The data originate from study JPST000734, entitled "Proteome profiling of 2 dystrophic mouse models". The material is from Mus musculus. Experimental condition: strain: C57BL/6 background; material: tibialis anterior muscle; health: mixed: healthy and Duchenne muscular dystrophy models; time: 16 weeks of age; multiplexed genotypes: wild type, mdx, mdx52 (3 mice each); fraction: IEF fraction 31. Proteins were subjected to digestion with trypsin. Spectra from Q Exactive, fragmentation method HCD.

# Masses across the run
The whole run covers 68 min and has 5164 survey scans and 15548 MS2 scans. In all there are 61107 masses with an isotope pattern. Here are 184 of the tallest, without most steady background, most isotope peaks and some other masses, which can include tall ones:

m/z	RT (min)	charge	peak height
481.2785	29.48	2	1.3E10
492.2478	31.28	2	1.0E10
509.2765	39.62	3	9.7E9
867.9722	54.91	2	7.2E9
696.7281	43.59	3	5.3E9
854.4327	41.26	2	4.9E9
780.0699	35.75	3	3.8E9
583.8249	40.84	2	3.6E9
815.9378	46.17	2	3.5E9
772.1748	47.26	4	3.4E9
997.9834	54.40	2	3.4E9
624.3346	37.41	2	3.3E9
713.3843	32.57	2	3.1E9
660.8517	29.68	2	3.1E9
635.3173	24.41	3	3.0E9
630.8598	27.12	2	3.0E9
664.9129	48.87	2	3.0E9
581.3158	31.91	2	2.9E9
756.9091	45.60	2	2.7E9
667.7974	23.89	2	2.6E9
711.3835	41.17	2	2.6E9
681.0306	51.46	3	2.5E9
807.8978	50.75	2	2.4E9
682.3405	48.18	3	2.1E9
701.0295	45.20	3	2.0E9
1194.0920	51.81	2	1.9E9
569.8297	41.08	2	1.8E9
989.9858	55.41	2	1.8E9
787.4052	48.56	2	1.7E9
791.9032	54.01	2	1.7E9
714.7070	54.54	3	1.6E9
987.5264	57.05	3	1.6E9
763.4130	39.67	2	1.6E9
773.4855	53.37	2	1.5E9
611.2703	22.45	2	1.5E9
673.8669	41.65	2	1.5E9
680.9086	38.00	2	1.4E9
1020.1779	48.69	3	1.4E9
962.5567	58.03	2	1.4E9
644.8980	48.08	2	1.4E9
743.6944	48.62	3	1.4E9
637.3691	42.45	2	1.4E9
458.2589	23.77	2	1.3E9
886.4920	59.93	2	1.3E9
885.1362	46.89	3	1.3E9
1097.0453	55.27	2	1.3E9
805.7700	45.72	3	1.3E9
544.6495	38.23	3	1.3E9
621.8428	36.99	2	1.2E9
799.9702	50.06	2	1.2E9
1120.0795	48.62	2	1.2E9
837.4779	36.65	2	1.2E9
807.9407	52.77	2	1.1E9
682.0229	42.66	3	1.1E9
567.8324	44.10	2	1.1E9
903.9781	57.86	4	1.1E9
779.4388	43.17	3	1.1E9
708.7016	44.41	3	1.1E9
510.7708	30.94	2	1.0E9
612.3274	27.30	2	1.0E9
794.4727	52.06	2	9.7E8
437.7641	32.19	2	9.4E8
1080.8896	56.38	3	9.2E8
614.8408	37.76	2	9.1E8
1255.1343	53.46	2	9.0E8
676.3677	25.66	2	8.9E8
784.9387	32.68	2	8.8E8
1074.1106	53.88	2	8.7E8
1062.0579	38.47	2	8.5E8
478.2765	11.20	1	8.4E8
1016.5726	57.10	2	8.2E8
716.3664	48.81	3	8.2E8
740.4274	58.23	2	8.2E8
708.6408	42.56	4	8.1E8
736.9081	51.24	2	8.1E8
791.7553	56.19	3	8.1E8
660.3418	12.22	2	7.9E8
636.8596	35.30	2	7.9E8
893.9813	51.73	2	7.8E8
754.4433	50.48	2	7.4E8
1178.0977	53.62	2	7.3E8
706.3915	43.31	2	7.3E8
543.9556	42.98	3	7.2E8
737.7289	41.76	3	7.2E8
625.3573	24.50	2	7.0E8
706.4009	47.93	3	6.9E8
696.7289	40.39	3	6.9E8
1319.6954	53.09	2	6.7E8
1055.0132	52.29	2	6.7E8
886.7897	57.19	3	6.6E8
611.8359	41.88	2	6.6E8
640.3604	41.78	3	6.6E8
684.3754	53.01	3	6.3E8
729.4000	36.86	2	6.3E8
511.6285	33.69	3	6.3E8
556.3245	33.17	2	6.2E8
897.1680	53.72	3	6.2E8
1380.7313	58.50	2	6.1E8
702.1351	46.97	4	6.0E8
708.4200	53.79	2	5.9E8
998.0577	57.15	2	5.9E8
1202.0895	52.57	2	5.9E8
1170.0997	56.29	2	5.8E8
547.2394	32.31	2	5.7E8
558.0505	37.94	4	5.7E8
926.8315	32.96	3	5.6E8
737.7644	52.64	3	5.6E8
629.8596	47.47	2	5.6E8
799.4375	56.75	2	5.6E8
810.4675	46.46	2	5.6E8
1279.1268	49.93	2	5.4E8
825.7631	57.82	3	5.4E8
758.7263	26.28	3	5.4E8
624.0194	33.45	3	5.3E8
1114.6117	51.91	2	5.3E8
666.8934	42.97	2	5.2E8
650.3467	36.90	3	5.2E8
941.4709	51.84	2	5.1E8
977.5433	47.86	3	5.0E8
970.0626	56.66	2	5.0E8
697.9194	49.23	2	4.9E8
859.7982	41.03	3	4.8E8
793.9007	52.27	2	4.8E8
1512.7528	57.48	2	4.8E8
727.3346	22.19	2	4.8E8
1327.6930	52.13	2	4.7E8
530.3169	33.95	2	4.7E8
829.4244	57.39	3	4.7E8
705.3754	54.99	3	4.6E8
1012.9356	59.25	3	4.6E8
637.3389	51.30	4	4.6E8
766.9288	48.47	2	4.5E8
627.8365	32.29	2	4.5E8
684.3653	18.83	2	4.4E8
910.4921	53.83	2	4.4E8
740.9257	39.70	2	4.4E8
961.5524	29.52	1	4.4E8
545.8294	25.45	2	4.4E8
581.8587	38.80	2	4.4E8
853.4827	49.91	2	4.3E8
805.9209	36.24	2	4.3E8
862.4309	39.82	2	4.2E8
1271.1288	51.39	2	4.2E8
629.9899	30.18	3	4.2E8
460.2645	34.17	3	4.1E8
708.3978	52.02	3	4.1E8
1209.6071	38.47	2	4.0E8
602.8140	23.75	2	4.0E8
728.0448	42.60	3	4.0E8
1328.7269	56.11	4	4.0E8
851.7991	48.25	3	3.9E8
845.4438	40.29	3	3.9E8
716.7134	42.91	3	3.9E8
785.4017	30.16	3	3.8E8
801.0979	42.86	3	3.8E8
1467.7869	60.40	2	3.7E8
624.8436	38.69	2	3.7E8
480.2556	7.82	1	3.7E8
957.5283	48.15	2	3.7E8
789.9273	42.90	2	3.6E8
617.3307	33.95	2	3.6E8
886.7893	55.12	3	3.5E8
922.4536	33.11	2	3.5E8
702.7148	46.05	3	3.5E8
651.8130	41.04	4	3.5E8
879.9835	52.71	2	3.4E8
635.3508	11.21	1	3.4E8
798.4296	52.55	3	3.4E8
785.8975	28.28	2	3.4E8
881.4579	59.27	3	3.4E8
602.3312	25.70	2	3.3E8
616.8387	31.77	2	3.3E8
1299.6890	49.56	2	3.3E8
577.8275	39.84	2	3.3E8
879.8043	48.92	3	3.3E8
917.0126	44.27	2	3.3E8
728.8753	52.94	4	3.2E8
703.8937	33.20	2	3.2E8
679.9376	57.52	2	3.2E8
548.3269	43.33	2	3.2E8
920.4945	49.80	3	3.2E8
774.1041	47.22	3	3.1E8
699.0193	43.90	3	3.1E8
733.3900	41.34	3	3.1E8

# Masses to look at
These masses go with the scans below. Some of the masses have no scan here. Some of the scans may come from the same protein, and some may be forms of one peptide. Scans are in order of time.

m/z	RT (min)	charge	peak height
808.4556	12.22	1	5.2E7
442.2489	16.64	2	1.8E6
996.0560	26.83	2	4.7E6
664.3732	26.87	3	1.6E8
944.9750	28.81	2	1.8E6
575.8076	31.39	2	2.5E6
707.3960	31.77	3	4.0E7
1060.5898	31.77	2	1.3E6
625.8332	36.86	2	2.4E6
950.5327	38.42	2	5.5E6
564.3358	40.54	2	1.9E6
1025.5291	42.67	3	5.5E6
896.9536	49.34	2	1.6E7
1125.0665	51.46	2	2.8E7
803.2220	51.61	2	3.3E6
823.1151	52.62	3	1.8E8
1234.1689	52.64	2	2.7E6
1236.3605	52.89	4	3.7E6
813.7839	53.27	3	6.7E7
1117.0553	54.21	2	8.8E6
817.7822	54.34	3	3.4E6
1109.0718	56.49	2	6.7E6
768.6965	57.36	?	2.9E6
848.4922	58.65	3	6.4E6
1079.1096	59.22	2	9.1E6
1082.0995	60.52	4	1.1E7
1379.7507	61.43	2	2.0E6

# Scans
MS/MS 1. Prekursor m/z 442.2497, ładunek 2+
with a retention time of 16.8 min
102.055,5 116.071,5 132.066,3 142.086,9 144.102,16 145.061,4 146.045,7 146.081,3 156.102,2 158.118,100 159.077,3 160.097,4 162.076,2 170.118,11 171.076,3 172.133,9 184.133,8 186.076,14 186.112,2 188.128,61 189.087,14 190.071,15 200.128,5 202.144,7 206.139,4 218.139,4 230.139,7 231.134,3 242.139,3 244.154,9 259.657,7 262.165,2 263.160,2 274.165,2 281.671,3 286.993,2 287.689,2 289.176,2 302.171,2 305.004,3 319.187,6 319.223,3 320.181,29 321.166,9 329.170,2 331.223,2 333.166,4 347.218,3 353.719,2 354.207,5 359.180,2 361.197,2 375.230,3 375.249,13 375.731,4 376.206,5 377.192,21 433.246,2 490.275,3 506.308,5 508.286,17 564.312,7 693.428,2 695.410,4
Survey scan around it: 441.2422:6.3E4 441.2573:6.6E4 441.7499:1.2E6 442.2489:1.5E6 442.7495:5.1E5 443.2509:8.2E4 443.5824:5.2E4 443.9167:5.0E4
Likeliest peptide: no reliable match

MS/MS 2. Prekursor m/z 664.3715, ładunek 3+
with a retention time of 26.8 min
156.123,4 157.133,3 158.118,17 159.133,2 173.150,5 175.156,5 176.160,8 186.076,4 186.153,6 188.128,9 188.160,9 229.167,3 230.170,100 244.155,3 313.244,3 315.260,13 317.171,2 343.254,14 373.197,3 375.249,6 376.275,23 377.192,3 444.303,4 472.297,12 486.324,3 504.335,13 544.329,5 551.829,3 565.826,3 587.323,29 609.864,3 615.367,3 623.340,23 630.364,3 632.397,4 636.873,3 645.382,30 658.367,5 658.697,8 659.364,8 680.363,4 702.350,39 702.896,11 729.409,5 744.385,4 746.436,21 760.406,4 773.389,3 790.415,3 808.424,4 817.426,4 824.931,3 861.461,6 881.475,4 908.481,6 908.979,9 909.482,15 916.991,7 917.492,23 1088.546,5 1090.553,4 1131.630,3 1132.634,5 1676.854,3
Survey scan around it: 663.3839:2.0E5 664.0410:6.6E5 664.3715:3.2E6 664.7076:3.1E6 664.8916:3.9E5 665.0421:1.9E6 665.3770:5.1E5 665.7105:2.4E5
Likeliest peptide: [TMT6plex]-LEDDAK[TMT6plex]DNQQK[TMT6plex] (99%)
From: Cytoplasmic dynein 1 heavy chain 1 (Dync1h1, Q9JHU4)
Fragment assignments: 376.275 [y1] | 504.335 [y2] | 632.397 [y3] | 746.436 [y4] | 861.461 [y5] | 609.864 [y6²⁺] | 645.382 [y7²⁺] | 702.896 [y8²⁺] | 760.406 [y9²⁺] | 824.931 [y10²⁺] | 343.254 [b1] | 472.297 [b2] | 587.323 [b3] | 702.350 [b4] | 773.389 [b5] | 565.826 [b6²⁺] | 623.340 [b7²⁺] | 680.363 [b8²⁺] | 744.385 [b9²⁺] | 808.424 [b10²⁺] | 486.324 [y2-H2O] | 244.155 [y2-NH3²⁺] | 615.367 [y3-NH3] | 729.409 [y4-NH3] | 636.873 [y7-NH3²⁺] | 315.260 [a1] | 444.303 [a2] | 658.367 [p-H2O³⁺] | 658.697 [p-NH3³⁺] | 544.329 [internal DAK[TMT6plex]] | 230.170 [cleaved tag]

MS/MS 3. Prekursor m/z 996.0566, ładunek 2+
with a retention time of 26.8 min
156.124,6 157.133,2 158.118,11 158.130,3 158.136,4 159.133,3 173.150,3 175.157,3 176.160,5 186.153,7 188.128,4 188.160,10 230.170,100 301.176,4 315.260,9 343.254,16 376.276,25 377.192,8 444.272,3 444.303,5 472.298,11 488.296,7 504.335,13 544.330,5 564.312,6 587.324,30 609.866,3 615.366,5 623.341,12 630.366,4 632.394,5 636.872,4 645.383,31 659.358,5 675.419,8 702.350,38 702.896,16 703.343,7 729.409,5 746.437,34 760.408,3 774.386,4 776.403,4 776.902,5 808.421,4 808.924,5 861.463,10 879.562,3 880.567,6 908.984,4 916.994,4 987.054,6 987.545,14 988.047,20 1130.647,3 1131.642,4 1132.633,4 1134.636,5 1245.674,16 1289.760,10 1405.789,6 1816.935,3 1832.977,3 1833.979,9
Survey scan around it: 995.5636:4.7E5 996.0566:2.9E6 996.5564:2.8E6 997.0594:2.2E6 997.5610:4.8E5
The same neutral mass as scan 2, at another charge and at about the same time. Recurring here: scan 2's y2, y3, y4, y5, y6²⁺, y7²⁺, y8²⁺ and y9²⁺.
Likeliest peptide: [TMT6plex]-LEDDAK[TMT6plex]DNQQK[TMT6plex] (99%)
From: Cytoplasmic dynein 1 heavy chain 1 (Dync1h1, Q9JHU4)
Fragment assignments: 376.276 [y1] | 504.335 [y2] | 632.394 [y3] | 746.437 [y4] | 861.463 [y5] | 609.866 [y6²⁺] | 1289.760 [y7] | 645.383 [y7²⁺] | 702.896 [y8²⁺] | 760.408 [y9²⁺] | 343.254 [b1] | 472.298 [b2] | 587.324 [b3] | 702.350 [b4] | 1130.647 [b6] | 1245.674 [b7] | 623.341 [b7²⁺] | 808.421 [b10²⁺] | 615.366 [y3-NH3] | 729.409 [y4-NH3] | 636.872 [y7-NH3²⁺] | 315.260 [a1] | 444.303 [a2] | 987.054 [p-H2O²⁺] | 987.545 [p-NH3²⁺] | 544.330 [internal DAK[TMT6plex]] | 659.358 [internal DDAK[TMT6plex]] | 230.170 [cleaved tag] | 808.924 [b10²⁺ 13C] | 988.047 [p-NH3²⁺ 13C] | 1131.642 [b6 13C]

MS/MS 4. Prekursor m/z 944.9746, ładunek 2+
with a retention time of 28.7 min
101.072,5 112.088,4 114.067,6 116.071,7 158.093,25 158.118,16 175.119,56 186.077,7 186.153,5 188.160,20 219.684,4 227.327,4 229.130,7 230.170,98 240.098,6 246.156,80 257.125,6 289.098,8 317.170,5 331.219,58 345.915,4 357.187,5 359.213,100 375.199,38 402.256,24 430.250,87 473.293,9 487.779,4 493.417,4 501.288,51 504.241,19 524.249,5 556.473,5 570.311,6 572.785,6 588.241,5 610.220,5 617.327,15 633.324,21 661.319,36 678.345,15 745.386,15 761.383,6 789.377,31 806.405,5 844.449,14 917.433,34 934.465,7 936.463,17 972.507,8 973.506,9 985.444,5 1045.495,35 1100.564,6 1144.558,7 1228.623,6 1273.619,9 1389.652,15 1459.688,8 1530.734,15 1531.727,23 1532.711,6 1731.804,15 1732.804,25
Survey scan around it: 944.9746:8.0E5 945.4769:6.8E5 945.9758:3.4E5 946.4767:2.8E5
Likeliest peptide: [TMT6plex]-EAAC[Carbamidomethyl]QQQVQIEEAR (99%)
From: Agrin (Agrn, A2ASQ1)
Fragment assignments: 175.119 [y1] | 246.156 [y2] | 375.199 [y3] | 504.241 [y4] | 617.327 [y5] | 745.386 [y6] | 844.449 [y7] | 972.507 [y8] | 1100.564 [y9] | 1228.623 [y10] | 1459.688 [y12] | 1530.734 [y13] | 359.213 [b1] | 430.250 [b2] | 501.288 [b3] | 661.319 [b4] | 789.377 [b5] | 917.433 [b6] | 1045.495 [b7] | 1144.558 [b8] | 158.093 [y1-NH3] | 229.130 [y2-NH3] | 357.187 [y3-H2O] | 331.219 [a1] | 402.256 [a2] | 473.293 [a3] | 633.324 [a4] | 761.383 [a5] | 936.463 [p-NH3²⁺] | 257.125 [internal QQ] | 289.098 [internal C[Carbamidomethyl]Q] | 101.072 [immonium Q] | 112.088 [immonium R-NH3] | 230.170 [cleaved tag] | 973.506 [y8 13C] | 1531.727 [y13 13C]

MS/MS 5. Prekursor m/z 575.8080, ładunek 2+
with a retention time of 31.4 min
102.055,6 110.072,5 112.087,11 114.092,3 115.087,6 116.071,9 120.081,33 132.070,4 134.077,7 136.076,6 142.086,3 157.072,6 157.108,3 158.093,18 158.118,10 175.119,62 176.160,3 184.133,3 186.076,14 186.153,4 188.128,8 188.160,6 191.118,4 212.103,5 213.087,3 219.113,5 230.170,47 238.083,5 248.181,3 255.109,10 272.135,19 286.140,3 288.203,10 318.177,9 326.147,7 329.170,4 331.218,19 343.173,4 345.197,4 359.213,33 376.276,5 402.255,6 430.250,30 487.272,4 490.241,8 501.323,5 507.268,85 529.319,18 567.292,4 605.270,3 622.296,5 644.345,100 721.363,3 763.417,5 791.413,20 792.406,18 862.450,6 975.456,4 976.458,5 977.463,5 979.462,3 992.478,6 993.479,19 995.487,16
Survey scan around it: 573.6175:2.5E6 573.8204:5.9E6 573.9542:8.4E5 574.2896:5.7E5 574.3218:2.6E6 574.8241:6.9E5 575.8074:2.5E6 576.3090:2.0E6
Likeliest peptide: [TMT6plex]-EAVDFANR (99%)
From: Dystonin (Dst, Q91ZU6)
Fragment assignments: 175.119 [y1] | 507.268 [y4] | 622.296 [y5] | 721.363 [y6] | 792.406 [y7] | 359.213 [b1] | 430.250 [b2] | 529.319 [b3] | 644.345 [b4] | 791.413 [b5] | 862.450 [b6] | 157.108 [y1-H2O] | 158.093 [y1-NH3] | 272.135 [y2-NH3] | 343.173 [y3-NH3] | 490.241 [y4-NH3] | 605.270 [y5-NH3] | 331.218 [a1] | 402.255 [a2] | 501.323 [a3] | 763.417 [a5] | 567.292 [p-NH3²⁺] | 191.118 [internal FA-CO] | 219.113 [internal FA] | 286.140 [internal AVD] | 102.055 [immonium E] | 112.087 [immonium R-NH3] | 120.081 [immonium F] | 230.170 [cleaved tag]

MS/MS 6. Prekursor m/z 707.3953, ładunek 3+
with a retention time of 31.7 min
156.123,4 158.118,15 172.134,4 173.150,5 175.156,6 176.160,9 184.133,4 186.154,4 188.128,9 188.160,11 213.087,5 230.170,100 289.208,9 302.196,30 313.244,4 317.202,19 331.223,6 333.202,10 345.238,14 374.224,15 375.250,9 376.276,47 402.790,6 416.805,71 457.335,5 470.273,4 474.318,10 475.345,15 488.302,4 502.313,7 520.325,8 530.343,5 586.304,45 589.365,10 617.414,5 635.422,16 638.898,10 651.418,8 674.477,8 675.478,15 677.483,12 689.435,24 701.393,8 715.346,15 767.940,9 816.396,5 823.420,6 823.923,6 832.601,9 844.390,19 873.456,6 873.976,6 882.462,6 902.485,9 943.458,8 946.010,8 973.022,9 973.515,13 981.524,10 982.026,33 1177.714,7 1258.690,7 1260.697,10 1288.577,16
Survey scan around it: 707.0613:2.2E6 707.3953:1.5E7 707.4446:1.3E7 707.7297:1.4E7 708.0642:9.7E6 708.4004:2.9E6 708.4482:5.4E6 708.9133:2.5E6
Likeliest peptide: [TMT6plex]-SGPDEEVTEDK[TMT6plex]VK[TMT6plex] (99%)
From: Ankyrin-3 (Ank3, G5E8K5)
Fragment assignments: 376.276 [y1] | 475.345 [y2] | 832.601 [y3] | 416.805 [y3²⁺] | 474.318 [y4²⁺] | 1177.714 [y6] | 589.365 [y6²⁺] | 638.898 [y7²⁺] | 767.940 [y9²⁺] | 873.976 [y11²⁺] | 902.485 [y12²⁺] | 317.202 [b1] | 374.224 [b2] | 586.304 [b4] | 715.346 [b5] | 844.390 [b6] | 943.458 [b7] | 1288.577 [b10] | 823.420 [b11²⁺] | 457.335 [y2-H2O] | 289.208 [a1] | 816.396 [a6] | 701.393 [p-H2O³⁺] | 213.087 [internal PD] | 230.170 [cleaved tag] | 823.923 [b11²⁺ 13C]

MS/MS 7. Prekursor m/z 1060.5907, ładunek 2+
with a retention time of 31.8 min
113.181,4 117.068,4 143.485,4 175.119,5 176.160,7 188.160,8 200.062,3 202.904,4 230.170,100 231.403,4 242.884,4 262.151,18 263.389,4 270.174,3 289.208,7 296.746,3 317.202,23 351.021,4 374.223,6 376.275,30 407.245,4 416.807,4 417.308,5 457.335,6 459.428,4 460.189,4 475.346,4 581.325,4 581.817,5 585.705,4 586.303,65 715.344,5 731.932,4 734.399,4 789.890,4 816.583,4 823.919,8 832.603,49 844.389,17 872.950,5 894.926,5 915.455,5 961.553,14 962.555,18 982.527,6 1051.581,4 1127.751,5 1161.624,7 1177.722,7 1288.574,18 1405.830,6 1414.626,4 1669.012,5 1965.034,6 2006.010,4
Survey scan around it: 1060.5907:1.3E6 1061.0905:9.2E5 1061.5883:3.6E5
Same neutral mass as scan 6, in a different charge state and at about the same time. Recurring here: that scan's b4, b5, b6, b10, y1, y2, y3 and y6.
Likeliest peptide: [TMT6plex]-SGPDEEVTEDK[TMT6plex]VK[TMT6plex] (99%)
From: Ankyrin-3 (Ank3, G5E8K5)
Fragment assignments: 376.275 [y1] | 475.346 [y2] | 832.603 [y3] | 1177.722 [y6] | 1405.830 [y8] | 317.202 [b1] | 374.223 [b2] | 586.303 [b4] | 715.344 [b5] | 844.389 [b6] | 1288.574 [b10] | 872.950 [b12²⁺] | 457.335 [y2-H2O] | 289.208 [a1] | 1051.581 [p-H2O²⁺] | 230.170 [cleaved tag]

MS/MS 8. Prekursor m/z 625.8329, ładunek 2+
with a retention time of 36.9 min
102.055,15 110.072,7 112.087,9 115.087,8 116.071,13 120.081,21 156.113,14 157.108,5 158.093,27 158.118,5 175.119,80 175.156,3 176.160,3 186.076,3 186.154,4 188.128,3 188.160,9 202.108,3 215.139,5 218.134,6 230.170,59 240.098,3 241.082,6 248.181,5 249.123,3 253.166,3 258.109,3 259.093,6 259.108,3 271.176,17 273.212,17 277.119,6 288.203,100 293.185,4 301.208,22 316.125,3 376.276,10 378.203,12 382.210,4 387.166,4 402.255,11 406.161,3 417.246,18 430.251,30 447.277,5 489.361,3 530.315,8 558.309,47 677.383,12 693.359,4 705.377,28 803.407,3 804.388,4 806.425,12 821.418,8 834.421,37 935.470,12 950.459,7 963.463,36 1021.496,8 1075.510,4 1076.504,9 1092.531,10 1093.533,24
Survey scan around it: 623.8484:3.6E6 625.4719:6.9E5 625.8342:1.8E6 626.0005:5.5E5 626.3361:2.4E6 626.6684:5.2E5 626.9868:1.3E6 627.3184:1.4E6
Likeliest peptide: [TMT6plex]-AEQFEELR (99%)
From: Nesprin-2 (Syne2, Q6ZWQ0)
Fragment assignments: 175.119 [y1] | 288.203 [y2] | 417.246 [y3] | 693.359 [y5] | 821.418 [y6] | 950.459 [y7] | 301.208 [b1] | 430.251 [b2] | 558.309 [b3] | 705.377 [b4] | 834.421 [b5] | 963.463 [b6] | 157.108 [y1-H2O] | 158.093 [y1-NH3] | 271.176 [y2-NH3] | 803.407 [y6-H2O] | 804.388 [y6-NH3] | 273.212 [a1] | 402.255 [a2] | 530.315 [a3] | 677.383 [a4] | 806.425 [a5] | 935.470 [a6] | 240.098 [internal EQ-H2O] | 241.082 [internal EE-H2O] | 249.123 [internal FE-CO] | 258.109 [internal EQ] | 259.093 [internal EE] | 259.108 [internal FE-H2O] | 277.119 [internal FE] | 406.161 [internal FEE] | 102.055 [immonium E] | 112.087 [immonium R-NH3] | 120.081 [immonium F] | 230.170 [cleaved tag]

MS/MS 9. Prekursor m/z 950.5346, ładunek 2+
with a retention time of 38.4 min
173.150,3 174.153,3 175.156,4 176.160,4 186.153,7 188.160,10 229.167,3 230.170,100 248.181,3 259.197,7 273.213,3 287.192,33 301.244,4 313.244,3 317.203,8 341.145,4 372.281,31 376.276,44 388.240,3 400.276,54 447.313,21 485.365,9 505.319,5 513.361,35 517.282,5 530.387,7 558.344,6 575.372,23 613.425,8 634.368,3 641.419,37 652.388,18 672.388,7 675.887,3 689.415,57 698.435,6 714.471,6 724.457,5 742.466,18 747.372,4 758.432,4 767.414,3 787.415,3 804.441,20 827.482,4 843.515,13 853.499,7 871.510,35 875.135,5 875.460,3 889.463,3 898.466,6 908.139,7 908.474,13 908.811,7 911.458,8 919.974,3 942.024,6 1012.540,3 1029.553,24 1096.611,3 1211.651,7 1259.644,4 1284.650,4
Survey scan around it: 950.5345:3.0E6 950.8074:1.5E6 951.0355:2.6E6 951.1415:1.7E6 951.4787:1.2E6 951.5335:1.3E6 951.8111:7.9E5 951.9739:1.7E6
Likeliest peptide: [TMT6plex]-GLLQTEPQN[Deamidated]NQAK[TMT6plex] (99%)
From: Mitochondrial fission 1 protein (Fis1, Q9CQ92)
Fragment assignments: 376.276 [y1] | 447.313 [y2] | 575.372 [y3] | 689.415 [y4] | 804.441 [y5] | 1029.553 [y7] | 1259.644 [y9] | 287.192 [b1] | 400.276 [b2] | 513.361 [b3] | 641.419 [b4] | 742.466 [b5] | 871.510 [b6] | 1096.611 [b8] | 1211.651 [b9] | 558.344 [y3-NH3] | 672.388 [y4-NH3] | 787.415 [y5-NH3] | 724.457 [b5-H2O] | 853.499 [b6-H2O] | 259.197 [a1] | 372.281 [a2] | 485.365 [a3] | 613.425 [a4] | 714.471 [a5] | 843.515 [a6] | 942.024 [p-NH3²⁺] | 341.145 [internal PQN[Deamidated]] | 230.170 [cleaved tag]

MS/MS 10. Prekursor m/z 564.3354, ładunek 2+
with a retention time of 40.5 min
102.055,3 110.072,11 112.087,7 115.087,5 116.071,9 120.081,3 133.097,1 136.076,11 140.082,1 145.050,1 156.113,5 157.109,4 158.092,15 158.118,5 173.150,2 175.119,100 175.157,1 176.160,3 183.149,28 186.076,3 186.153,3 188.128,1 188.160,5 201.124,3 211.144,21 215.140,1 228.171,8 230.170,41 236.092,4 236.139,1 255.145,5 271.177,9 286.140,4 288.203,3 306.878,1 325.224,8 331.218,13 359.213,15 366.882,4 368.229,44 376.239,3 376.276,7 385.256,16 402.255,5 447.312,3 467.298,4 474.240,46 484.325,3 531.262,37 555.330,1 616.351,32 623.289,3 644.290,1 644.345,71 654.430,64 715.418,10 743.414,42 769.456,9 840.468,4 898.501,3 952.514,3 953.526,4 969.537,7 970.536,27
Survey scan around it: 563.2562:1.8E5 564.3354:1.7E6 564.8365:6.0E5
Likeliest peptide: [TMT6plex]-EDGIVPLR (99%)
From: Thioredoxin-like protein 1 (Txnl1, Q8CDN6)
Fragment assignments: 175.119 [y1] | 288.203 [y2] | 385.256 [y3] | 484.325 [y4] | 654.430 [y6] | 769.456 [y7] | 359.213 [b1] | 474.240 [b2] | 531.262 [b3] | 644.345 [b4] | 743.414 [b5] | 840.468 [b6] | 157.109 [y1-H2O] | 158.092 [y1-NH3] | 271.177 [y2-NH3] | 368.229 [y3-NH3] | 467.298 [y4-NH3] | 331.218 [a1] | 616.351 [a4] | 715.418 [a5] | 555.330 [p-H2O²⁺] | 183.149 [internal PL-CO] | 211.144 [internal PL] | 286.140 [internal DGI] | 102.055 [immonium E] | 112.087 [immonium R-NH3] | 230.170 [cleaved tag]

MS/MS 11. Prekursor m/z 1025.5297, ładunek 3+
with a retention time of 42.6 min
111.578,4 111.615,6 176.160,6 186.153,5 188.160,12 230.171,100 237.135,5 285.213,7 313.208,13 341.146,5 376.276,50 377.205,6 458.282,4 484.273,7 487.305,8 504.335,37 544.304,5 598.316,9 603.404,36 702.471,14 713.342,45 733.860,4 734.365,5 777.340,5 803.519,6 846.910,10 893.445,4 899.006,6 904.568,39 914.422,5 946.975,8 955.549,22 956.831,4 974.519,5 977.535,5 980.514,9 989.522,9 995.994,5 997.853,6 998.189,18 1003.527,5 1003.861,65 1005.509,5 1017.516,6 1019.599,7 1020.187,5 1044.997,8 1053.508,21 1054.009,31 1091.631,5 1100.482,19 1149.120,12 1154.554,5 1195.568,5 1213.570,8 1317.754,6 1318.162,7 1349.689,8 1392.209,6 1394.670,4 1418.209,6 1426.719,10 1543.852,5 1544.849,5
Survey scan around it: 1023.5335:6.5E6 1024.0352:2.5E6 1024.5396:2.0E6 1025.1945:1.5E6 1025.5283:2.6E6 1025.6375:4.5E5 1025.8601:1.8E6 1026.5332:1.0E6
Likeliest peptide: [TMT6plex]-M[Oxidation]GNNDSNGELPRPENLADTTVVQK[TMT6plex] picked at isotope +1 (98%)
From: Dystonin (Dst, Q91ZU6)
Fragment assignments: 376.276 [y1] | 504.335 [y2] | 603.404 [y3] | 702.471 [y4] | 803.519 [y5] | 904.568 [y6] | 1019.599 [y7] | 1317.754 [y10] | 1543.852 [y12] | 899.006 [y14²⁺] | 955.549 [y15²⁺] | 1149.120 [y19²⁺] | 377.205 [b1] | 777.340 [b5] | 487.305 [y2-NH3] | 484.273 [b3-CH4SO] | 598.316 [b4-CH4SO] | 713.342 [b5-CH4SO] | 914.422 [b7-CH4SO] | 1100.482 [b9-CH4SO] | 1213.570 [b10-CH4SO] | 1003.861 [p-CH4SO³⁺] | 341.146 [internal PEN] | 230.171 [cleaved tag] | 1544.849 [y12 13C]

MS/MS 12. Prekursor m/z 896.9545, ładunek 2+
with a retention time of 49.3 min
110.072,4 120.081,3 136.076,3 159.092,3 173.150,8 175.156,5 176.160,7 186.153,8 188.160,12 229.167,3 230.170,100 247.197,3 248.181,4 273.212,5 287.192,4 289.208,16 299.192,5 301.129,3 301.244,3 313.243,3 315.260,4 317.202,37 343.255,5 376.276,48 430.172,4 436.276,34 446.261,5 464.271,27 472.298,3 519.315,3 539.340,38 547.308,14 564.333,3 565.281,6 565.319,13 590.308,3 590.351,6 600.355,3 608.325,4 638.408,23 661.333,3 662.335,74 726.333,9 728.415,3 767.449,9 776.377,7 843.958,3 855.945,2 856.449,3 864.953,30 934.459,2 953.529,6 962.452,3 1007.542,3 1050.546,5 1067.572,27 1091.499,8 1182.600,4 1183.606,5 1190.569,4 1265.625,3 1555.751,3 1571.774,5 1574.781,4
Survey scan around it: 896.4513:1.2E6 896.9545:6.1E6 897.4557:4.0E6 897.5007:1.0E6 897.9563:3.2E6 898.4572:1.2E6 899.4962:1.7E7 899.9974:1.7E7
Likeliest peptide: [TMT6plex]-SFM[Oxidation]N[Deamidated]NWEVYK[TMT6plex] (99%)
From: ATP-dependent 6-phosphofructokinase, muscle type (Pfkm, P47857)
Fragment assignments: 376.276 [y1] | 539.340 [y2] | 638.408 [y3] | 767.449 [y4] | 953.529 [y5] | 1067.572 [y6] | 1182.600 [y7] | 317.202 [b1] | 464.271 [b2] | 726.333 [b4] | 1050.546 [y6-NH3] | 446.261 [b2-H2O] | 547.308 [b3-CH4SO] | 662.335 [b4-CH4SO] | 776.377 [b5-CH4SO] | 962.452 [b6-CH4SO] | 1091.499 [b7-CH4SO] | 1190.569 [b8-CH4SO] | 289.208 [a1] | 436.276 [a2] | 864.953 [p-CH4SO²⁺] | 301.129 [internal NW] | 430.172 [internal NWE] | 120.081 [immonium F] | 136.076 [immonium Y] | 159.092 [immonium W] | 230.170 [cleaved tag] | 1183.606 [y7 13C]

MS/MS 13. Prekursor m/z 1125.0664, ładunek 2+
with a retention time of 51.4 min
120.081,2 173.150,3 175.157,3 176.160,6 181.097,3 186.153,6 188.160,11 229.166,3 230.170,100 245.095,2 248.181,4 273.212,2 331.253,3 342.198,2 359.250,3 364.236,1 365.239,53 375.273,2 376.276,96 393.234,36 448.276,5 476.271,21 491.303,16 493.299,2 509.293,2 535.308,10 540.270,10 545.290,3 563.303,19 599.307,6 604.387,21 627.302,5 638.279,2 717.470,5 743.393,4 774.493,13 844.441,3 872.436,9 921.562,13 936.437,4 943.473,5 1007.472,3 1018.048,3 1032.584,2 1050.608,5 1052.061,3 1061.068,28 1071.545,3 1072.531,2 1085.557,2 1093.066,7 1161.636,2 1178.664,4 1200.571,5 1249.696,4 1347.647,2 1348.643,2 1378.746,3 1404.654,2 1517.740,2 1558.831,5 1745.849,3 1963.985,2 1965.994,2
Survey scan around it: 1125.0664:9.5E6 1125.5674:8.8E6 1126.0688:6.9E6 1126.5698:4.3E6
Likeliest peptide: [TMT6plex]-YM[Oxidation]SPM[Oxidation]EAQEFGILDK[TMT6plex] (99%)
From: ATP-dependent Clp protease proteolytic subunit, mitochondrial (Clpp, O88696)
Fragment assignments: 376.276 [y1] | 491.303 [y2] | 604.387 [y3] | 717.470 [y4] | 774.493 [y5] | 921.562 [y6] | 1050.608 [y7] | 1178.664 [y8] | 1249.696 [y9] | 1378.746 [y10] | 393.234 [b1] | 540.270 [b2] | 627.302 [b3] | 359.250 [y1-NH3] | 1161.636 [y8-NH3] | 1558.831 [y12-CH4SO] | 476.271 [b2-CH4SO] | 563.303 [b3-CH4SO] | 936.437 [b6-CH4SO] | 1007.472 [b7-CH4SO] | 365.239 [a1] | 599.307 [a3] | 1093.066 [p-CH4SO²⁺] | 245.095 [internal PM[Oxidation]] | 120.081 [immonium F] | 230.170 [cleaved tag]

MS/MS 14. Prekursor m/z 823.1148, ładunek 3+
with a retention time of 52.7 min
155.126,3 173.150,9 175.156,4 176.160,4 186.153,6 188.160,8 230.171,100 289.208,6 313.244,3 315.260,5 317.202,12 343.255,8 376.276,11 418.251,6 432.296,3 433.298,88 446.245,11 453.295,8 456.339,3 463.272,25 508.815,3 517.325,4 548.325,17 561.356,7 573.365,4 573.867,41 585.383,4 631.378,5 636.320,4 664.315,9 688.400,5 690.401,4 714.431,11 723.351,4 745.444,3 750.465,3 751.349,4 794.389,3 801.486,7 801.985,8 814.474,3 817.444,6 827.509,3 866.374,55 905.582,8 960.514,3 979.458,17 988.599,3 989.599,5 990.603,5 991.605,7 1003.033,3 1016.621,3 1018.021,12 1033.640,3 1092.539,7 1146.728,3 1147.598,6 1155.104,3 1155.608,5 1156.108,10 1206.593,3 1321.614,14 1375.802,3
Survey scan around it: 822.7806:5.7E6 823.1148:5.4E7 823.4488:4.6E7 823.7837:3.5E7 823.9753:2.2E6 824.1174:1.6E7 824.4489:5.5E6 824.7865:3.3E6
Likeliest peptide: [TMT6plex]-SEW[Dioxidation]SDLLNDLQK[TMT6plex]DGK[TMT6plex] (90%)
From: ATP-dependent 6-phosphofructokinase, muscle type (Pfkm, P47857)
Fragment assignments: 376.276 [y1] | 433.298 [y2] | 548.325 [y3] | 905.582 [y4] | 453.295 [y4²⁺] | 1033.640 [y5] | 517.325 [y5²⁺] | 1146.728 [y6] | 573.867 [y6²⁺] | 631.378 [y7²⁺] | 1375.802 [y8] | 688.400 [y8²⁺] | 801.486 [y10²⁺] | 317.202 [b1] | 446.245 [b2] | 664.315 [b3] | 751.349 [b4] | 866.374 [b5] | 979.458 [b6] | 1092.539 [b7] | 1206.593 [b8] | 1321.614 [b9] | 960.514 [b12²⁺] | 1018.021 [b13²⁺] | 1016.621 [y5-NH3] | 508.815 [y5-NH3²⁺] | 1003.033 [y13-NH3²⁺] | 289.208 [a1] | 418.251 [a2] | 636.320 [a3] | 723.351 [a4] | 817.444 [p-NH3³⁺] | 714.431 [internal DLQK[TMT6plex]] | 230.171 [cleaved tag] | 801.985 [y10²⁺ 13C]

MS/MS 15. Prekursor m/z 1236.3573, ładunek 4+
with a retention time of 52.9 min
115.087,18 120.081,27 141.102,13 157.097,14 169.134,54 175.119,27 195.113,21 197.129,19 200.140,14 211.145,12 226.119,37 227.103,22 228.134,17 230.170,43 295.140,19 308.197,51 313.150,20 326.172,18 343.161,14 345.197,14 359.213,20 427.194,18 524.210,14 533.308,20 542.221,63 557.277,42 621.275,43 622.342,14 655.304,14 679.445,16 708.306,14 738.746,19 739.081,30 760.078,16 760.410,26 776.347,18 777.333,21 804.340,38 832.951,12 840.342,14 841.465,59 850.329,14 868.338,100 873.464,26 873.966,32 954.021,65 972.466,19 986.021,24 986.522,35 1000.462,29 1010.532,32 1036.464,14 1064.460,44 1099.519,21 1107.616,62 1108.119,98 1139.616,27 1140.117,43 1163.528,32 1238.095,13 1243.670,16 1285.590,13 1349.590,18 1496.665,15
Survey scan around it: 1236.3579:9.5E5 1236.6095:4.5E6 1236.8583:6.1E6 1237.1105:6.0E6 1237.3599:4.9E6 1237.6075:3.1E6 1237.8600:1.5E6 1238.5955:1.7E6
Likeliest peptide: [TMT6plex]-EM[Oxidation]DSC[Carbamidomethyl]PVVGEFPSQNDINLSEAPPLPQPEVIHNM[Oxidation]TEFK[TMT6plex]R (90%)
From: Insulin-degrading enzyme (Ide, Q9JHR7)
Fragment assignments: 175.119 [y1] | 679.445 [y3] | 760.410 [y10²⁺] | 873.464 [y12²⁺] | 986.021 [y14²⁺] | 1139.616 [y17²⁺] | 760.078 [y17³⁺] | 359.213 [b1] | 621.275 [b3] | 708.306 [b4] | 868.338 [b5] | 1064.460 [b7] | 1163.528 [b8] | 1349.590 [b10] | 1496.665 [b11] | 1243.670 [y8-CH4SO] | 841.465 [y12-CH4SO²⁺] | 954.021 [y14-CH4SO²⁺] | 1107.616 [y17-CH4SO²⁺] | 557.277 [b3-CH4SO] | 804.340 [b5-CH4SO] | 850.329 [b5-H2O] | 1000.462 [b7-CH4SO] | 1285.590 [b10-CH4SO] | 840.342 [a5] | 1036.464 [a7] | 295.140 [internal PSQ-H2O] | 308.197 [internal PPL] | 313.150 [internal PSQ] | 326.172 [internal PEV] | 343.161 [internal NDI] | 427.194 [internal PSQN] | 533.308 [internal PPLPQ] | 542.221 [internal PSQND] | 655.304 [internal PSQNDI] | 120.081 [immonium F] | 230.170 [cleaved tag] | 873.966 [y12²⁺ 13C] | 986.522 [y14²⁺ 13C] | 1108.119 [y17-CH4SO²⁺ 13C] | 1140.117 [y17²⁺ 13C]

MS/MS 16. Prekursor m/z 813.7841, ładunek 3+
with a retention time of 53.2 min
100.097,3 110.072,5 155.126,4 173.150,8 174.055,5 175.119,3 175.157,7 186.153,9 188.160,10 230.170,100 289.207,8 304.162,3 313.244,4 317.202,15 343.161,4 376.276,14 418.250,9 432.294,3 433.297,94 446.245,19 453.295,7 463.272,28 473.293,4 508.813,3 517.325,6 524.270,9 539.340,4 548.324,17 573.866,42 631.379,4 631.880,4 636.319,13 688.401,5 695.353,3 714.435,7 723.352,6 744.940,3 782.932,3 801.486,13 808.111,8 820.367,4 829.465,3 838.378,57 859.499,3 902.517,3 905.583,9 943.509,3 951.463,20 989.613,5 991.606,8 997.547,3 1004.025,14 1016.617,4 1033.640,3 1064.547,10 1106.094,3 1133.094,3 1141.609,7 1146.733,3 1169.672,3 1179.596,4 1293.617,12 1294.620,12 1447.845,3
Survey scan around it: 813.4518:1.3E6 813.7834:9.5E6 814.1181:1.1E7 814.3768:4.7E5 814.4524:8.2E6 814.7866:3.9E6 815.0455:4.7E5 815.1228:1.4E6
Compared with scan 14, this peptide measures about 27.99 Da lighter. Recurring here: that scan's y4²⁺, y5, y5²⁺, y6, y6²⁺, y7²⁺, y8²⁺ and y10²⁺. Moved by the same mass: that scan's b3 to 636.319, b4 to 723.352, b5 to 838.378, b6 to 951.463, b7 to 1064.547.
Likeliest peptide: [TMT6plex]-SEW[Trp->Kynurenin]SDLLNDLQK[TMT6plex]DGK[TMT6plex] (90%)
From: ATP-dependent 6-phosphofructokinase, muscle type (Pfkm, P47857)
Fragment assignments: 376.276 [y1] | 433.297 [y2] | 548.324 [y3] | 905.583 [y4] | 453.295 [y4²⁺] | 1033.640 [y5] | 517.325 [y5²⁺] | 1146.733 [y6] | 573.866 [y6²⁺] | 631.379 [y7²⁺] | 688.401 [y8²⁺] | 744.940 [y9²⁺] | 801.486 [y10²⁺] | 902.517 [y12²⁺] | 997.547 [y13²⁺] | 317.202 [b1] | 446.245 [b2] | 636.319 [b3] | 723.352 [b4] | 838.378 [b5] | 951.463 [b6] | 1064.547 [b7] | 1293.617 [b9] | 1004.025 [b13²⁺] | 1016.617 [y5-NH3] | 508.813 [y5-NH3²⁺] | 820.367 [b5-H2O] | 289.207 [a1] | 418.250 [a2] | 695.353 [a4] | 808.111 [p-NH3³⁺] | 343.161 [internal LND] | 473.293 [internal K[TMT6plex]D] | 714.435 [internal DLQK[TMT6plex]] | 230.170 [cleaved tag] | 631.880 [y7²⁺ 13C] | 1294.620 [b9 13C]

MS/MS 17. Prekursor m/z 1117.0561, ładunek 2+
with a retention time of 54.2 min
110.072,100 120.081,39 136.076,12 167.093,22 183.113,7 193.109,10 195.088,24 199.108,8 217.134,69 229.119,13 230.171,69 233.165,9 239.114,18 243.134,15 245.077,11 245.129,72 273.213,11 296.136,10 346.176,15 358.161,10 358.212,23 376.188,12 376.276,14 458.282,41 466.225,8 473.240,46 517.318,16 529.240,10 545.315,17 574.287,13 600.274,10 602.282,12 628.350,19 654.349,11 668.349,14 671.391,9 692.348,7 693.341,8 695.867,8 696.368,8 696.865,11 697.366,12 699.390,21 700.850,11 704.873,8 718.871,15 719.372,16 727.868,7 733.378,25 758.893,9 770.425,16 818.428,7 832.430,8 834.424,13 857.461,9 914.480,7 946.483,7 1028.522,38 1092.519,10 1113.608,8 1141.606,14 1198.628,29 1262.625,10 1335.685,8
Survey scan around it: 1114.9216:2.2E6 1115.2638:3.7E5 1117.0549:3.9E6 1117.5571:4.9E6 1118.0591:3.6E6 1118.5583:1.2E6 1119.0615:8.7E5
Likeliest peptide: [TMT6plex]-K[Succinyl]SM[Oxidation]AASGNLGHTPFLDEL (40%)
From: Cytochrome b-c1 complex subunit 2, mitochondrial (Uqcrc2, Q9DB77), if the peptide is right
Fragment assignments: 733.378 [y6] | 458.282 [b1] | 545.315 [b2] | 692.348 [b3] | 834.424 [b5] | 1092.519 [b8] | 1262.625 [b10] | 243.134 [y2-H2O] | 358.161 [y3-H2O] | 628.350 [b3-CH4SO] | 699.390 [b4-CH4SO] | 770.425 [b5-CH4SO] | 857.461 [b6-CH4SO] | 914.480 [b7-CH4SO] | 1028.522 [b8-CH4SO] | 1141.606 [b9-CH4SO] | 1198.628 [b10-CH4SO] | 1335.685 [b11-CH4SO] | 517.318 [a2] | 296.136 [internal GHT] | 346.176 [internal TPF] | 358.212 [internal PFL] | 376.188 [internal FLD] | 473.240 [internal PFLD] | 602.282 [internal PFLDE] | 110.072 [immonium H] | 120.081 [immonium F] | 230.171 [cleaved tag]

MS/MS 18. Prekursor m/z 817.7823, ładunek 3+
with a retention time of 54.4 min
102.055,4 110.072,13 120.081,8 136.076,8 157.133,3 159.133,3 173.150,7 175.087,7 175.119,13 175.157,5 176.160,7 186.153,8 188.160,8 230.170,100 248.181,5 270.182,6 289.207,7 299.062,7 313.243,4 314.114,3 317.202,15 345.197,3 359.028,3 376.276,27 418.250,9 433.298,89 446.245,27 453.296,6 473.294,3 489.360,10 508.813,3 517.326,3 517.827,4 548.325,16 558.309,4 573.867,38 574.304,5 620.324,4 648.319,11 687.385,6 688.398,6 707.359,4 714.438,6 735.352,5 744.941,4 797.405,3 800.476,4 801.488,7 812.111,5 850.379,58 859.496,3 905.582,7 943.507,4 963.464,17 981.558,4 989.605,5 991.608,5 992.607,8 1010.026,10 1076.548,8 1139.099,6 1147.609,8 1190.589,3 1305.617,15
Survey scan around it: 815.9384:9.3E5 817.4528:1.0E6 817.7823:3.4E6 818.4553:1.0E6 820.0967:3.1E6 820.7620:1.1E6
Against scan 16, this peptide measures about 11.99 Da heavier. The peaks in common include scan 16's y3, y4, y4²⁺, y5²⁺, y6²⁺, y8²⁺, y9²⁺ and y10²⁺. Moved by the same mass: that scan's b3 to 648.319, b4 to 735.352, b5 to 850.379, b6 to 963.464, b7 to 1076.548.
Likeliest peptide: [TMT6plex]-SEW[Oxidation]SDLLNDLQK[TMT6plex]DGK[TMT6plex] (90%)
From: ATP-dependent 6-phosphofructokinase, muscle type (Pfkm, P47857)
Fragment assignments: 376.276 [y1] | 433.298 [y2] | 548.325 [y3] | 905.582 [y4] | 453.296 [y4²⁺] | 517.326 [y5²⁺] | 573.867 [y6²⁺] | 688.398 [y8²⁺] | 744.941 [y9²⁺] | 801.488 [y10²⁺] | 317.202 [b1] | 446.245 [b2] | 648.319 [b3] | 735.352 [b4] | 850.379 [b5] | 963.464 [b6] | 1076.548 [b7] | 1190.589 [b8] | 1305.617 [b9] | 1010.026 [b13²⁺] | 508.813 [y5-NH3²⁺] | 943.507 [b12-H2O²⁺] | 289.207 [a1] | 418.250 [a2] | 620.324 [a3] | 707.359 [a4] | 812.111 [p-NH3³⁺] | 473.294 [internal K[TMT6plex]D] | 714.438 [internal DLQK[TMT6plex]] | 102.055 [immonium E] | 230.170 [cleaved tag]

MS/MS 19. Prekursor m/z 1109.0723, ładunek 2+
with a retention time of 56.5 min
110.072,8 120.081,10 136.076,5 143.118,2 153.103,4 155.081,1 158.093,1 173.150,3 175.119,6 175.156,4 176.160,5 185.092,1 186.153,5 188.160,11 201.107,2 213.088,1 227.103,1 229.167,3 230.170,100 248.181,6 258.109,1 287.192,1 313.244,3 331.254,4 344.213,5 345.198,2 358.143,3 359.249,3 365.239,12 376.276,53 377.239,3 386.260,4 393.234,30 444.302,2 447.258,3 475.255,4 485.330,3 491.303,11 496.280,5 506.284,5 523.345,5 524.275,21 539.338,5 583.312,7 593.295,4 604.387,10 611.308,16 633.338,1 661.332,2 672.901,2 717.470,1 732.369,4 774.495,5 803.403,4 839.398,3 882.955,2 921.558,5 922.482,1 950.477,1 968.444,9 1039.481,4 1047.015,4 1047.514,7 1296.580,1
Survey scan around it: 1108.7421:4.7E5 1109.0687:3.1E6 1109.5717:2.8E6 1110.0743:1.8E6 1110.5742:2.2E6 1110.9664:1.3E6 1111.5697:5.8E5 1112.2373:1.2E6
Compared with scan 13, the neutral mass is about 31.99 Da lighter. Recurring here: scan 13's b1, y1, y2, y3, y4, y5 and y6.
Likeliest peptide: [TMT6plex]-YMSPMEAQEFGILDK[TMT6plex] (99%)
From: ATP-dependent Clp protease proteolytic subunit, mitochondrial (Clpp, O88696)
Fragment assignments: 376.276 [y1] | 491.303 [y2] | 604.387 [y3] | 717.470 [y4] | 774.495 [y5] | 921.558 [y6] | 393.234 [b1] | 524.275 [b2] | 611.308 [b3] | 839.398 [b5] | 968.444 [b6] | 1039.481 [b7] | 1296.580 [b9] | 359.249 [y1-NH3] | 593.295 [b3-H2O] | 365.239 [a1] | 496.280 [a2] | 583.312 [a3] | 185.092 [internal SP] | 258.109 [internal QE] | 358.143 [internal PME] | 120.081 [immonium F] | 136.076 [immonium Y] | 230.170 [cleaved tag]

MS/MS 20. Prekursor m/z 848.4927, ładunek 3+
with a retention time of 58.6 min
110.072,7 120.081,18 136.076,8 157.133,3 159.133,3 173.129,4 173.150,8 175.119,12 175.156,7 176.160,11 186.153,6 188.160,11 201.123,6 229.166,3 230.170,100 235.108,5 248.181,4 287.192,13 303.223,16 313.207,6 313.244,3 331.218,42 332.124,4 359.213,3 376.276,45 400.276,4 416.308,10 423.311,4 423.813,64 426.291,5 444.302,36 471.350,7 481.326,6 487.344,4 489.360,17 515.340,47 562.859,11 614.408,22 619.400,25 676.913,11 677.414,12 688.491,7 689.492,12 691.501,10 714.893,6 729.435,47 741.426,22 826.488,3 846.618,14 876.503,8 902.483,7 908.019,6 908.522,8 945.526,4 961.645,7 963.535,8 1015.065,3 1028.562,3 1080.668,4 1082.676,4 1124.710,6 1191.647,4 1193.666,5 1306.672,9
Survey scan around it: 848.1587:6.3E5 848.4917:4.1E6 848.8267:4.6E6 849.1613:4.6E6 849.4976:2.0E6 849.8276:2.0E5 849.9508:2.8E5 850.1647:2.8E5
Likeliest peptide: [TMT6plex]-TIAVDFSLDDIYDK[TMT6plex]IK[TMT6plex] (99%)
From: Very-long-chain 3-oxoacyl-CoA reductase (Hsd17b12, O70503)
Fragment assignments: 376.276 [y1] | 489.360 [y2] | 846.618 [y3] | 423.813 [y3²⁺] | 961.645 [y4] | 481.326 [y4²⁺] | 1124.710 [y5] | 562.859 [y5²⁺] | 619.400 [y6²⁺] | 676.913 [y7²⁺] | 908.019 [y11²⁺] | 1015.065 [y13²⁺] | 331.218 [b1] | 444.302 [b2] | 515.340 [b3] | 614.408 [b4] | 729.435 [b5] | 876.503 [b6] | 963.535 [b7] | 1191.647 [b9] | 1306.672 [b10] | 471.350 [y2-H2O] | 426.291 [b2-H2O] | 945.526 [b7-H2O] | 303.223 [a1] | 416.308 [a2] | 487.344 [a3] | 173.129 [internal SL-CO] | 201.123 [internal SL] | 235.108 [internal FS] | 120.081 [immonium F] | 136.076 [immonium Y] | 230.170 [cleaved tag] | 677.414 [y7²⁺ 13C] | 908.522 [y11²⁺ 13C]

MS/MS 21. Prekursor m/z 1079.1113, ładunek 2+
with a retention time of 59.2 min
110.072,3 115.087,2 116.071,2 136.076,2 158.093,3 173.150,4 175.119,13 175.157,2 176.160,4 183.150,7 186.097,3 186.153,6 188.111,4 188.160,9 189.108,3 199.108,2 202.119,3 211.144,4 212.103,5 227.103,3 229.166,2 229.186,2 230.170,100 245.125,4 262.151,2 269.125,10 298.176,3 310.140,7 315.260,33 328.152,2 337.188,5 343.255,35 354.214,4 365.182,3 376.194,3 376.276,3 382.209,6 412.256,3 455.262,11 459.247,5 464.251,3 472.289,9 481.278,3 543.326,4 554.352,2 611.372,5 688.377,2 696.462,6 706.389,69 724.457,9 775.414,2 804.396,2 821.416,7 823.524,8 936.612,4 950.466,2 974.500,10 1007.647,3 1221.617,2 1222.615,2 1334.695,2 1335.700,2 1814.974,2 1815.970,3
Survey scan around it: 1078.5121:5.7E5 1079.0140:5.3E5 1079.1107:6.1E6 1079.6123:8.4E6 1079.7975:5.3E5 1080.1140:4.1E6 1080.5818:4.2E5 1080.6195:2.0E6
Likeliest peptide: [TMT6plex]-LPNGLVIASLEN[Deamidated]YAPLSR (99%)
From: Cytochrome b-c1 complex subunit 2, mitochondrial (Uqcrc2, Q9DB77)
Fragment assignments: 175.119 [y1] | 262.151 [y2] | 472.289 [y4] | 543.326 [y5] | 706.389 [y6] | 821.416 [y7] | 950.466 [y8] | 1221.617 [y11] | 1334.695 [y12] | 1814.974 [y17] | 343.255 [b1] | 554.352 [b3] | 611.372 [b4] | 724.457 [b5] | 823.524 [b6] | 936.612 [b7] | 1007.647 [b8] | 158.093 [y1-NH3] | 245.125 [y2-NH3] | 455.262 [y4-NH3] | 688.377 [y6-H2O] | 804.396 [y7-NH3] | 315.260 [a1] | 696.462 [a5] | 183.150 [internal PL-CO] | 211.144 [internal PL] | 212.103 [internal PN] | 269.125 [internal PNG] | 298.176 [internal PLS] | 382.209 [internal PNGL] | 481.278 [internal PNGLV] | 136.076 [immonium Y] | 230.170 [cleaved tag] | 1222.615 [y11 13C] | 1335.700 [y12 13C] | 1815.970 [y17 13C]

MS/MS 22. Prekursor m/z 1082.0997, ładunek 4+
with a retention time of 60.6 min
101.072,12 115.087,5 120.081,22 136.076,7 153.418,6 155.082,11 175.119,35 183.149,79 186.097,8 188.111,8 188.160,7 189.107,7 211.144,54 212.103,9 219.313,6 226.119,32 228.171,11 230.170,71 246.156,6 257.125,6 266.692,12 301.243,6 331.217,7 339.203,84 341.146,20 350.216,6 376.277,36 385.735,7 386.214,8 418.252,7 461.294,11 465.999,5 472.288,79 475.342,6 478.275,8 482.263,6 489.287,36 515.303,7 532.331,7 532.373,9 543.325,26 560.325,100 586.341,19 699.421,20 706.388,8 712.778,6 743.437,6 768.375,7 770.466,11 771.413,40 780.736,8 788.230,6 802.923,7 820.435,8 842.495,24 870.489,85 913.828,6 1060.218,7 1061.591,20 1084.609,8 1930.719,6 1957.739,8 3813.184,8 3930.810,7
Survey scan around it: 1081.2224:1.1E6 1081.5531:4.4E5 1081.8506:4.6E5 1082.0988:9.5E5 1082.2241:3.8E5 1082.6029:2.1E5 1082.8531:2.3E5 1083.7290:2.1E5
Likeliest peptide: [TMT6plex]-TSAAPGGVPLQPQDLEFTK[TMT6plex]LPN[Deamidated]GLVIASLENYAPLSR picked at isotope +2 (75%)
From: Cytochrome b-c1 complex subunit 2, mitochondrial (Uqcrc2, Q9DB77), if the peptide is right
Fragment assignments: 175.119 [y1] | 472.288 [y4] | 543.325 [y5] | 706.388 [y6] | 820.435 [y7] | 331.217 [b1] | 418.252 [b2] | 489.287 [b3] | 560.325 [b4] | 771.413 [b7] | 870.489 [b8] | 461.294 [a3] | 532.331 [a4] | 842.495 [a8] | 212.103 [internal PGG] | 226.119 [internal APG] | 339.203 [internal PLQ] | 341.146 [internal PQD] | 482.263 [internal PN[Deamidated]GLV] | 101.072 [immonium Q] | 120.081 [immonium F] | 136.076 [immonium Y] | 230.170 [cleaved tag]

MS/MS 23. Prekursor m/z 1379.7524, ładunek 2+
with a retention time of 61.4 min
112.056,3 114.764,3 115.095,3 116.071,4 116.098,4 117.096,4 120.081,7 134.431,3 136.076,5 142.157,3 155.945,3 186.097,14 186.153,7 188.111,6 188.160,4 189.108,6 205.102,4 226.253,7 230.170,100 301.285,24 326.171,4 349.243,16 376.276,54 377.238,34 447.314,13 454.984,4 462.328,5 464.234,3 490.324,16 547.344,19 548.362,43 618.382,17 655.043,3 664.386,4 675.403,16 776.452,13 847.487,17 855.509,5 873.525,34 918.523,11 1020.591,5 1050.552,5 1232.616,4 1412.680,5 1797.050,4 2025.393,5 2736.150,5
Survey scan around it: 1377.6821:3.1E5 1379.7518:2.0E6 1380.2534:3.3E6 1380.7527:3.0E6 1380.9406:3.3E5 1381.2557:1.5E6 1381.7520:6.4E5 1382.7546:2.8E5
Likeliest peptide: [TMT6plex]-FLGAGTAAC[Carbamidomethyl]FADLLTFPLDTAK[TMT6plex] (99%)
From: Putative mitochondrial transporter UCP3 (Ucp3, P56501)
Fragment assignments: 376.276 [y1] | 447.314 [y2] | 548.362 [y3] | 873.525 [y6] | 1020.591 [y7] | 377.238 [b1] | 490.324 [b2] | 547.344 [b3] | 618.382 [b4] | 675.403 [b5] | 776.452 [b6] | 847.487 [b7] | 918.523 [b8] | 855.509 [y6-H2O] | 349.243 [a1] | 462.328 [a2] | 326.171 [internal PLD] | 120.081 [immonium F] | 230.170 [cleaved tag]

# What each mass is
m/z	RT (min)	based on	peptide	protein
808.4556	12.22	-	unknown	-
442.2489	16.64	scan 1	unknown	-
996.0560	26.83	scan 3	[TMT6plex]-LEDDAK[TMT6plex]DNQQK[TMT6plex]	Dync1h1
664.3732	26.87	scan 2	[TMT6plex]-LEDDAK[TMT6plex]DNQQK[TMT6plex]	Dync1h1
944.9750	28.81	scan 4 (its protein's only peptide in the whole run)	[TMT6plex]-EAAC[Carbamidomethyl]QQQVQIEEAR	Agrn (rests on one peptide)
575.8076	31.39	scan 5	[TMT6plex]-EAVDFANR	Dst
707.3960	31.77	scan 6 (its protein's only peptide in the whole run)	[TMT6plex]-SGPDEEVTEDK[TMT6plex]VK[TMT6plex]	Ank3 (rests on one peptide)
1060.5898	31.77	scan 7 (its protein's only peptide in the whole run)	[TMT6plex]-SGPDEEVTEDK[TMT6plex]VK[TMT6plex]	Ank3 (rests on one peptide)
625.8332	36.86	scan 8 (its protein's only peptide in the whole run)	[TMT6plex]-AEQFEELR	Syne2 (rests on one peptide)
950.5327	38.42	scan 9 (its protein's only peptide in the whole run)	[TMT6plex]-GLLQTEPQN[Deamidated]NQAK[TMT6plex]	Fis1 (rests on one peptide)
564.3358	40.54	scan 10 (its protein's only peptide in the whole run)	[TMT6plex]-EDGIVPLR	Txnl1 (rests on one peptide)
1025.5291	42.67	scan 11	[TMT6plex]-M[Oxidation]GNNDSNGELPRPENLADTTVVQK[TMT6plex] picked at isotope +1	Dst
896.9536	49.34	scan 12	[TMT6plex]-SFM[Oxidation]N[Deamidated]NWEVYK[TMT6plex]	Pfkm
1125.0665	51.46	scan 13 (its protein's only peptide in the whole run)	[TMT6plex]-YM[Oxidation]SPM[Oxidation]EAQEFGILDK[TMT6plex]	Clpp (rests on one peptide)
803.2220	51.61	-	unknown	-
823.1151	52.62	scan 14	[TMT6plex]-SEW[Dioxidation]SDLLNDLQK[TMT6plex]DGK[TMT6plex]	Pfkm
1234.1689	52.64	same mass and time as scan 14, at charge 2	[TMT6plex]-SEW[Dioxidation]SDLLNDLQK[TMT6plex]DGK[TMT6plex]	Pfkm
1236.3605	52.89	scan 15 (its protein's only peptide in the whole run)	[TMT6plex]-EM[Oxidation]DSC[Carbamidomethyl]PVVGEFPSQNDINLSEAPPLPQPEVIHNM[Oxidation]TEFK[TMT6plex]R	Ide (rests on one peptide)
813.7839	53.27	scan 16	[TMT6plex]-SEW[Trp->Kynurenin]SDLLNDLQK[TMT6plex]DGK[TMT6plex]	Pfkm
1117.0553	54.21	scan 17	[TMT6plex]-K[Succinyl]SM[Oxidation]AASGNLGHTPFLDEL (only a guess)	Uqcrc2, if the peptide is right
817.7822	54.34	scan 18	[TMT6plex]-SEW[Oxidation]SDLLNDLQK[TMT6plex]DGK[TMT6plex]	Pfkm
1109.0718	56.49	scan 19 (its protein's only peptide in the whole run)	[TMT6plex]-YMSPMEAQEFGILDK[TMT6plex]	Clpp (rests on one peptide)
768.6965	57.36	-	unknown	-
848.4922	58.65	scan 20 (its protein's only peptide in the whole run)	[TMT6plex]-TIAVDFSLDDIYDK[TMT6plex]IK[TMT6plex]	Hsd17b12 (rests on one peptide)
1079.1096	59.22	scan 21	[TMT6plex]-LPNGLVIASLEN[Deamidated]YAPLSR	Uqcrc2
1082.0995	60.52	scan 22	[TMT6plex]-TSAAPGGVPLQPQDLEFTK[TMT6plex]LPN[Deamidated]GLVIASLENYAPLSR picked at isotope +2 (uncertain)	Uqcrc2, if the peptide is right
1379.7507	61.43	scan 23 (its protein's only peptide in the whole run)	[TMT6plex]-FLGAGTAAC[Carbamidomethyl]FADLLTFPLDTAK[TMT6plex]	Ucp3 (rests on one peptide)

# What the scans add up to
- Scans 5 and 11: 2 peptides of Dystonin (Dst, Q91ZU6). These scans cover residues 946-953 and 2094-2117 of its 7393 residues.
- Scans 12, 14, 16 and 18: 2 peptides of ATP-dependent 6-phosphofructokinase, muscle type (Pfkm, P47857). These scans cover residues 130-144 and 377-386 of its 780 residues.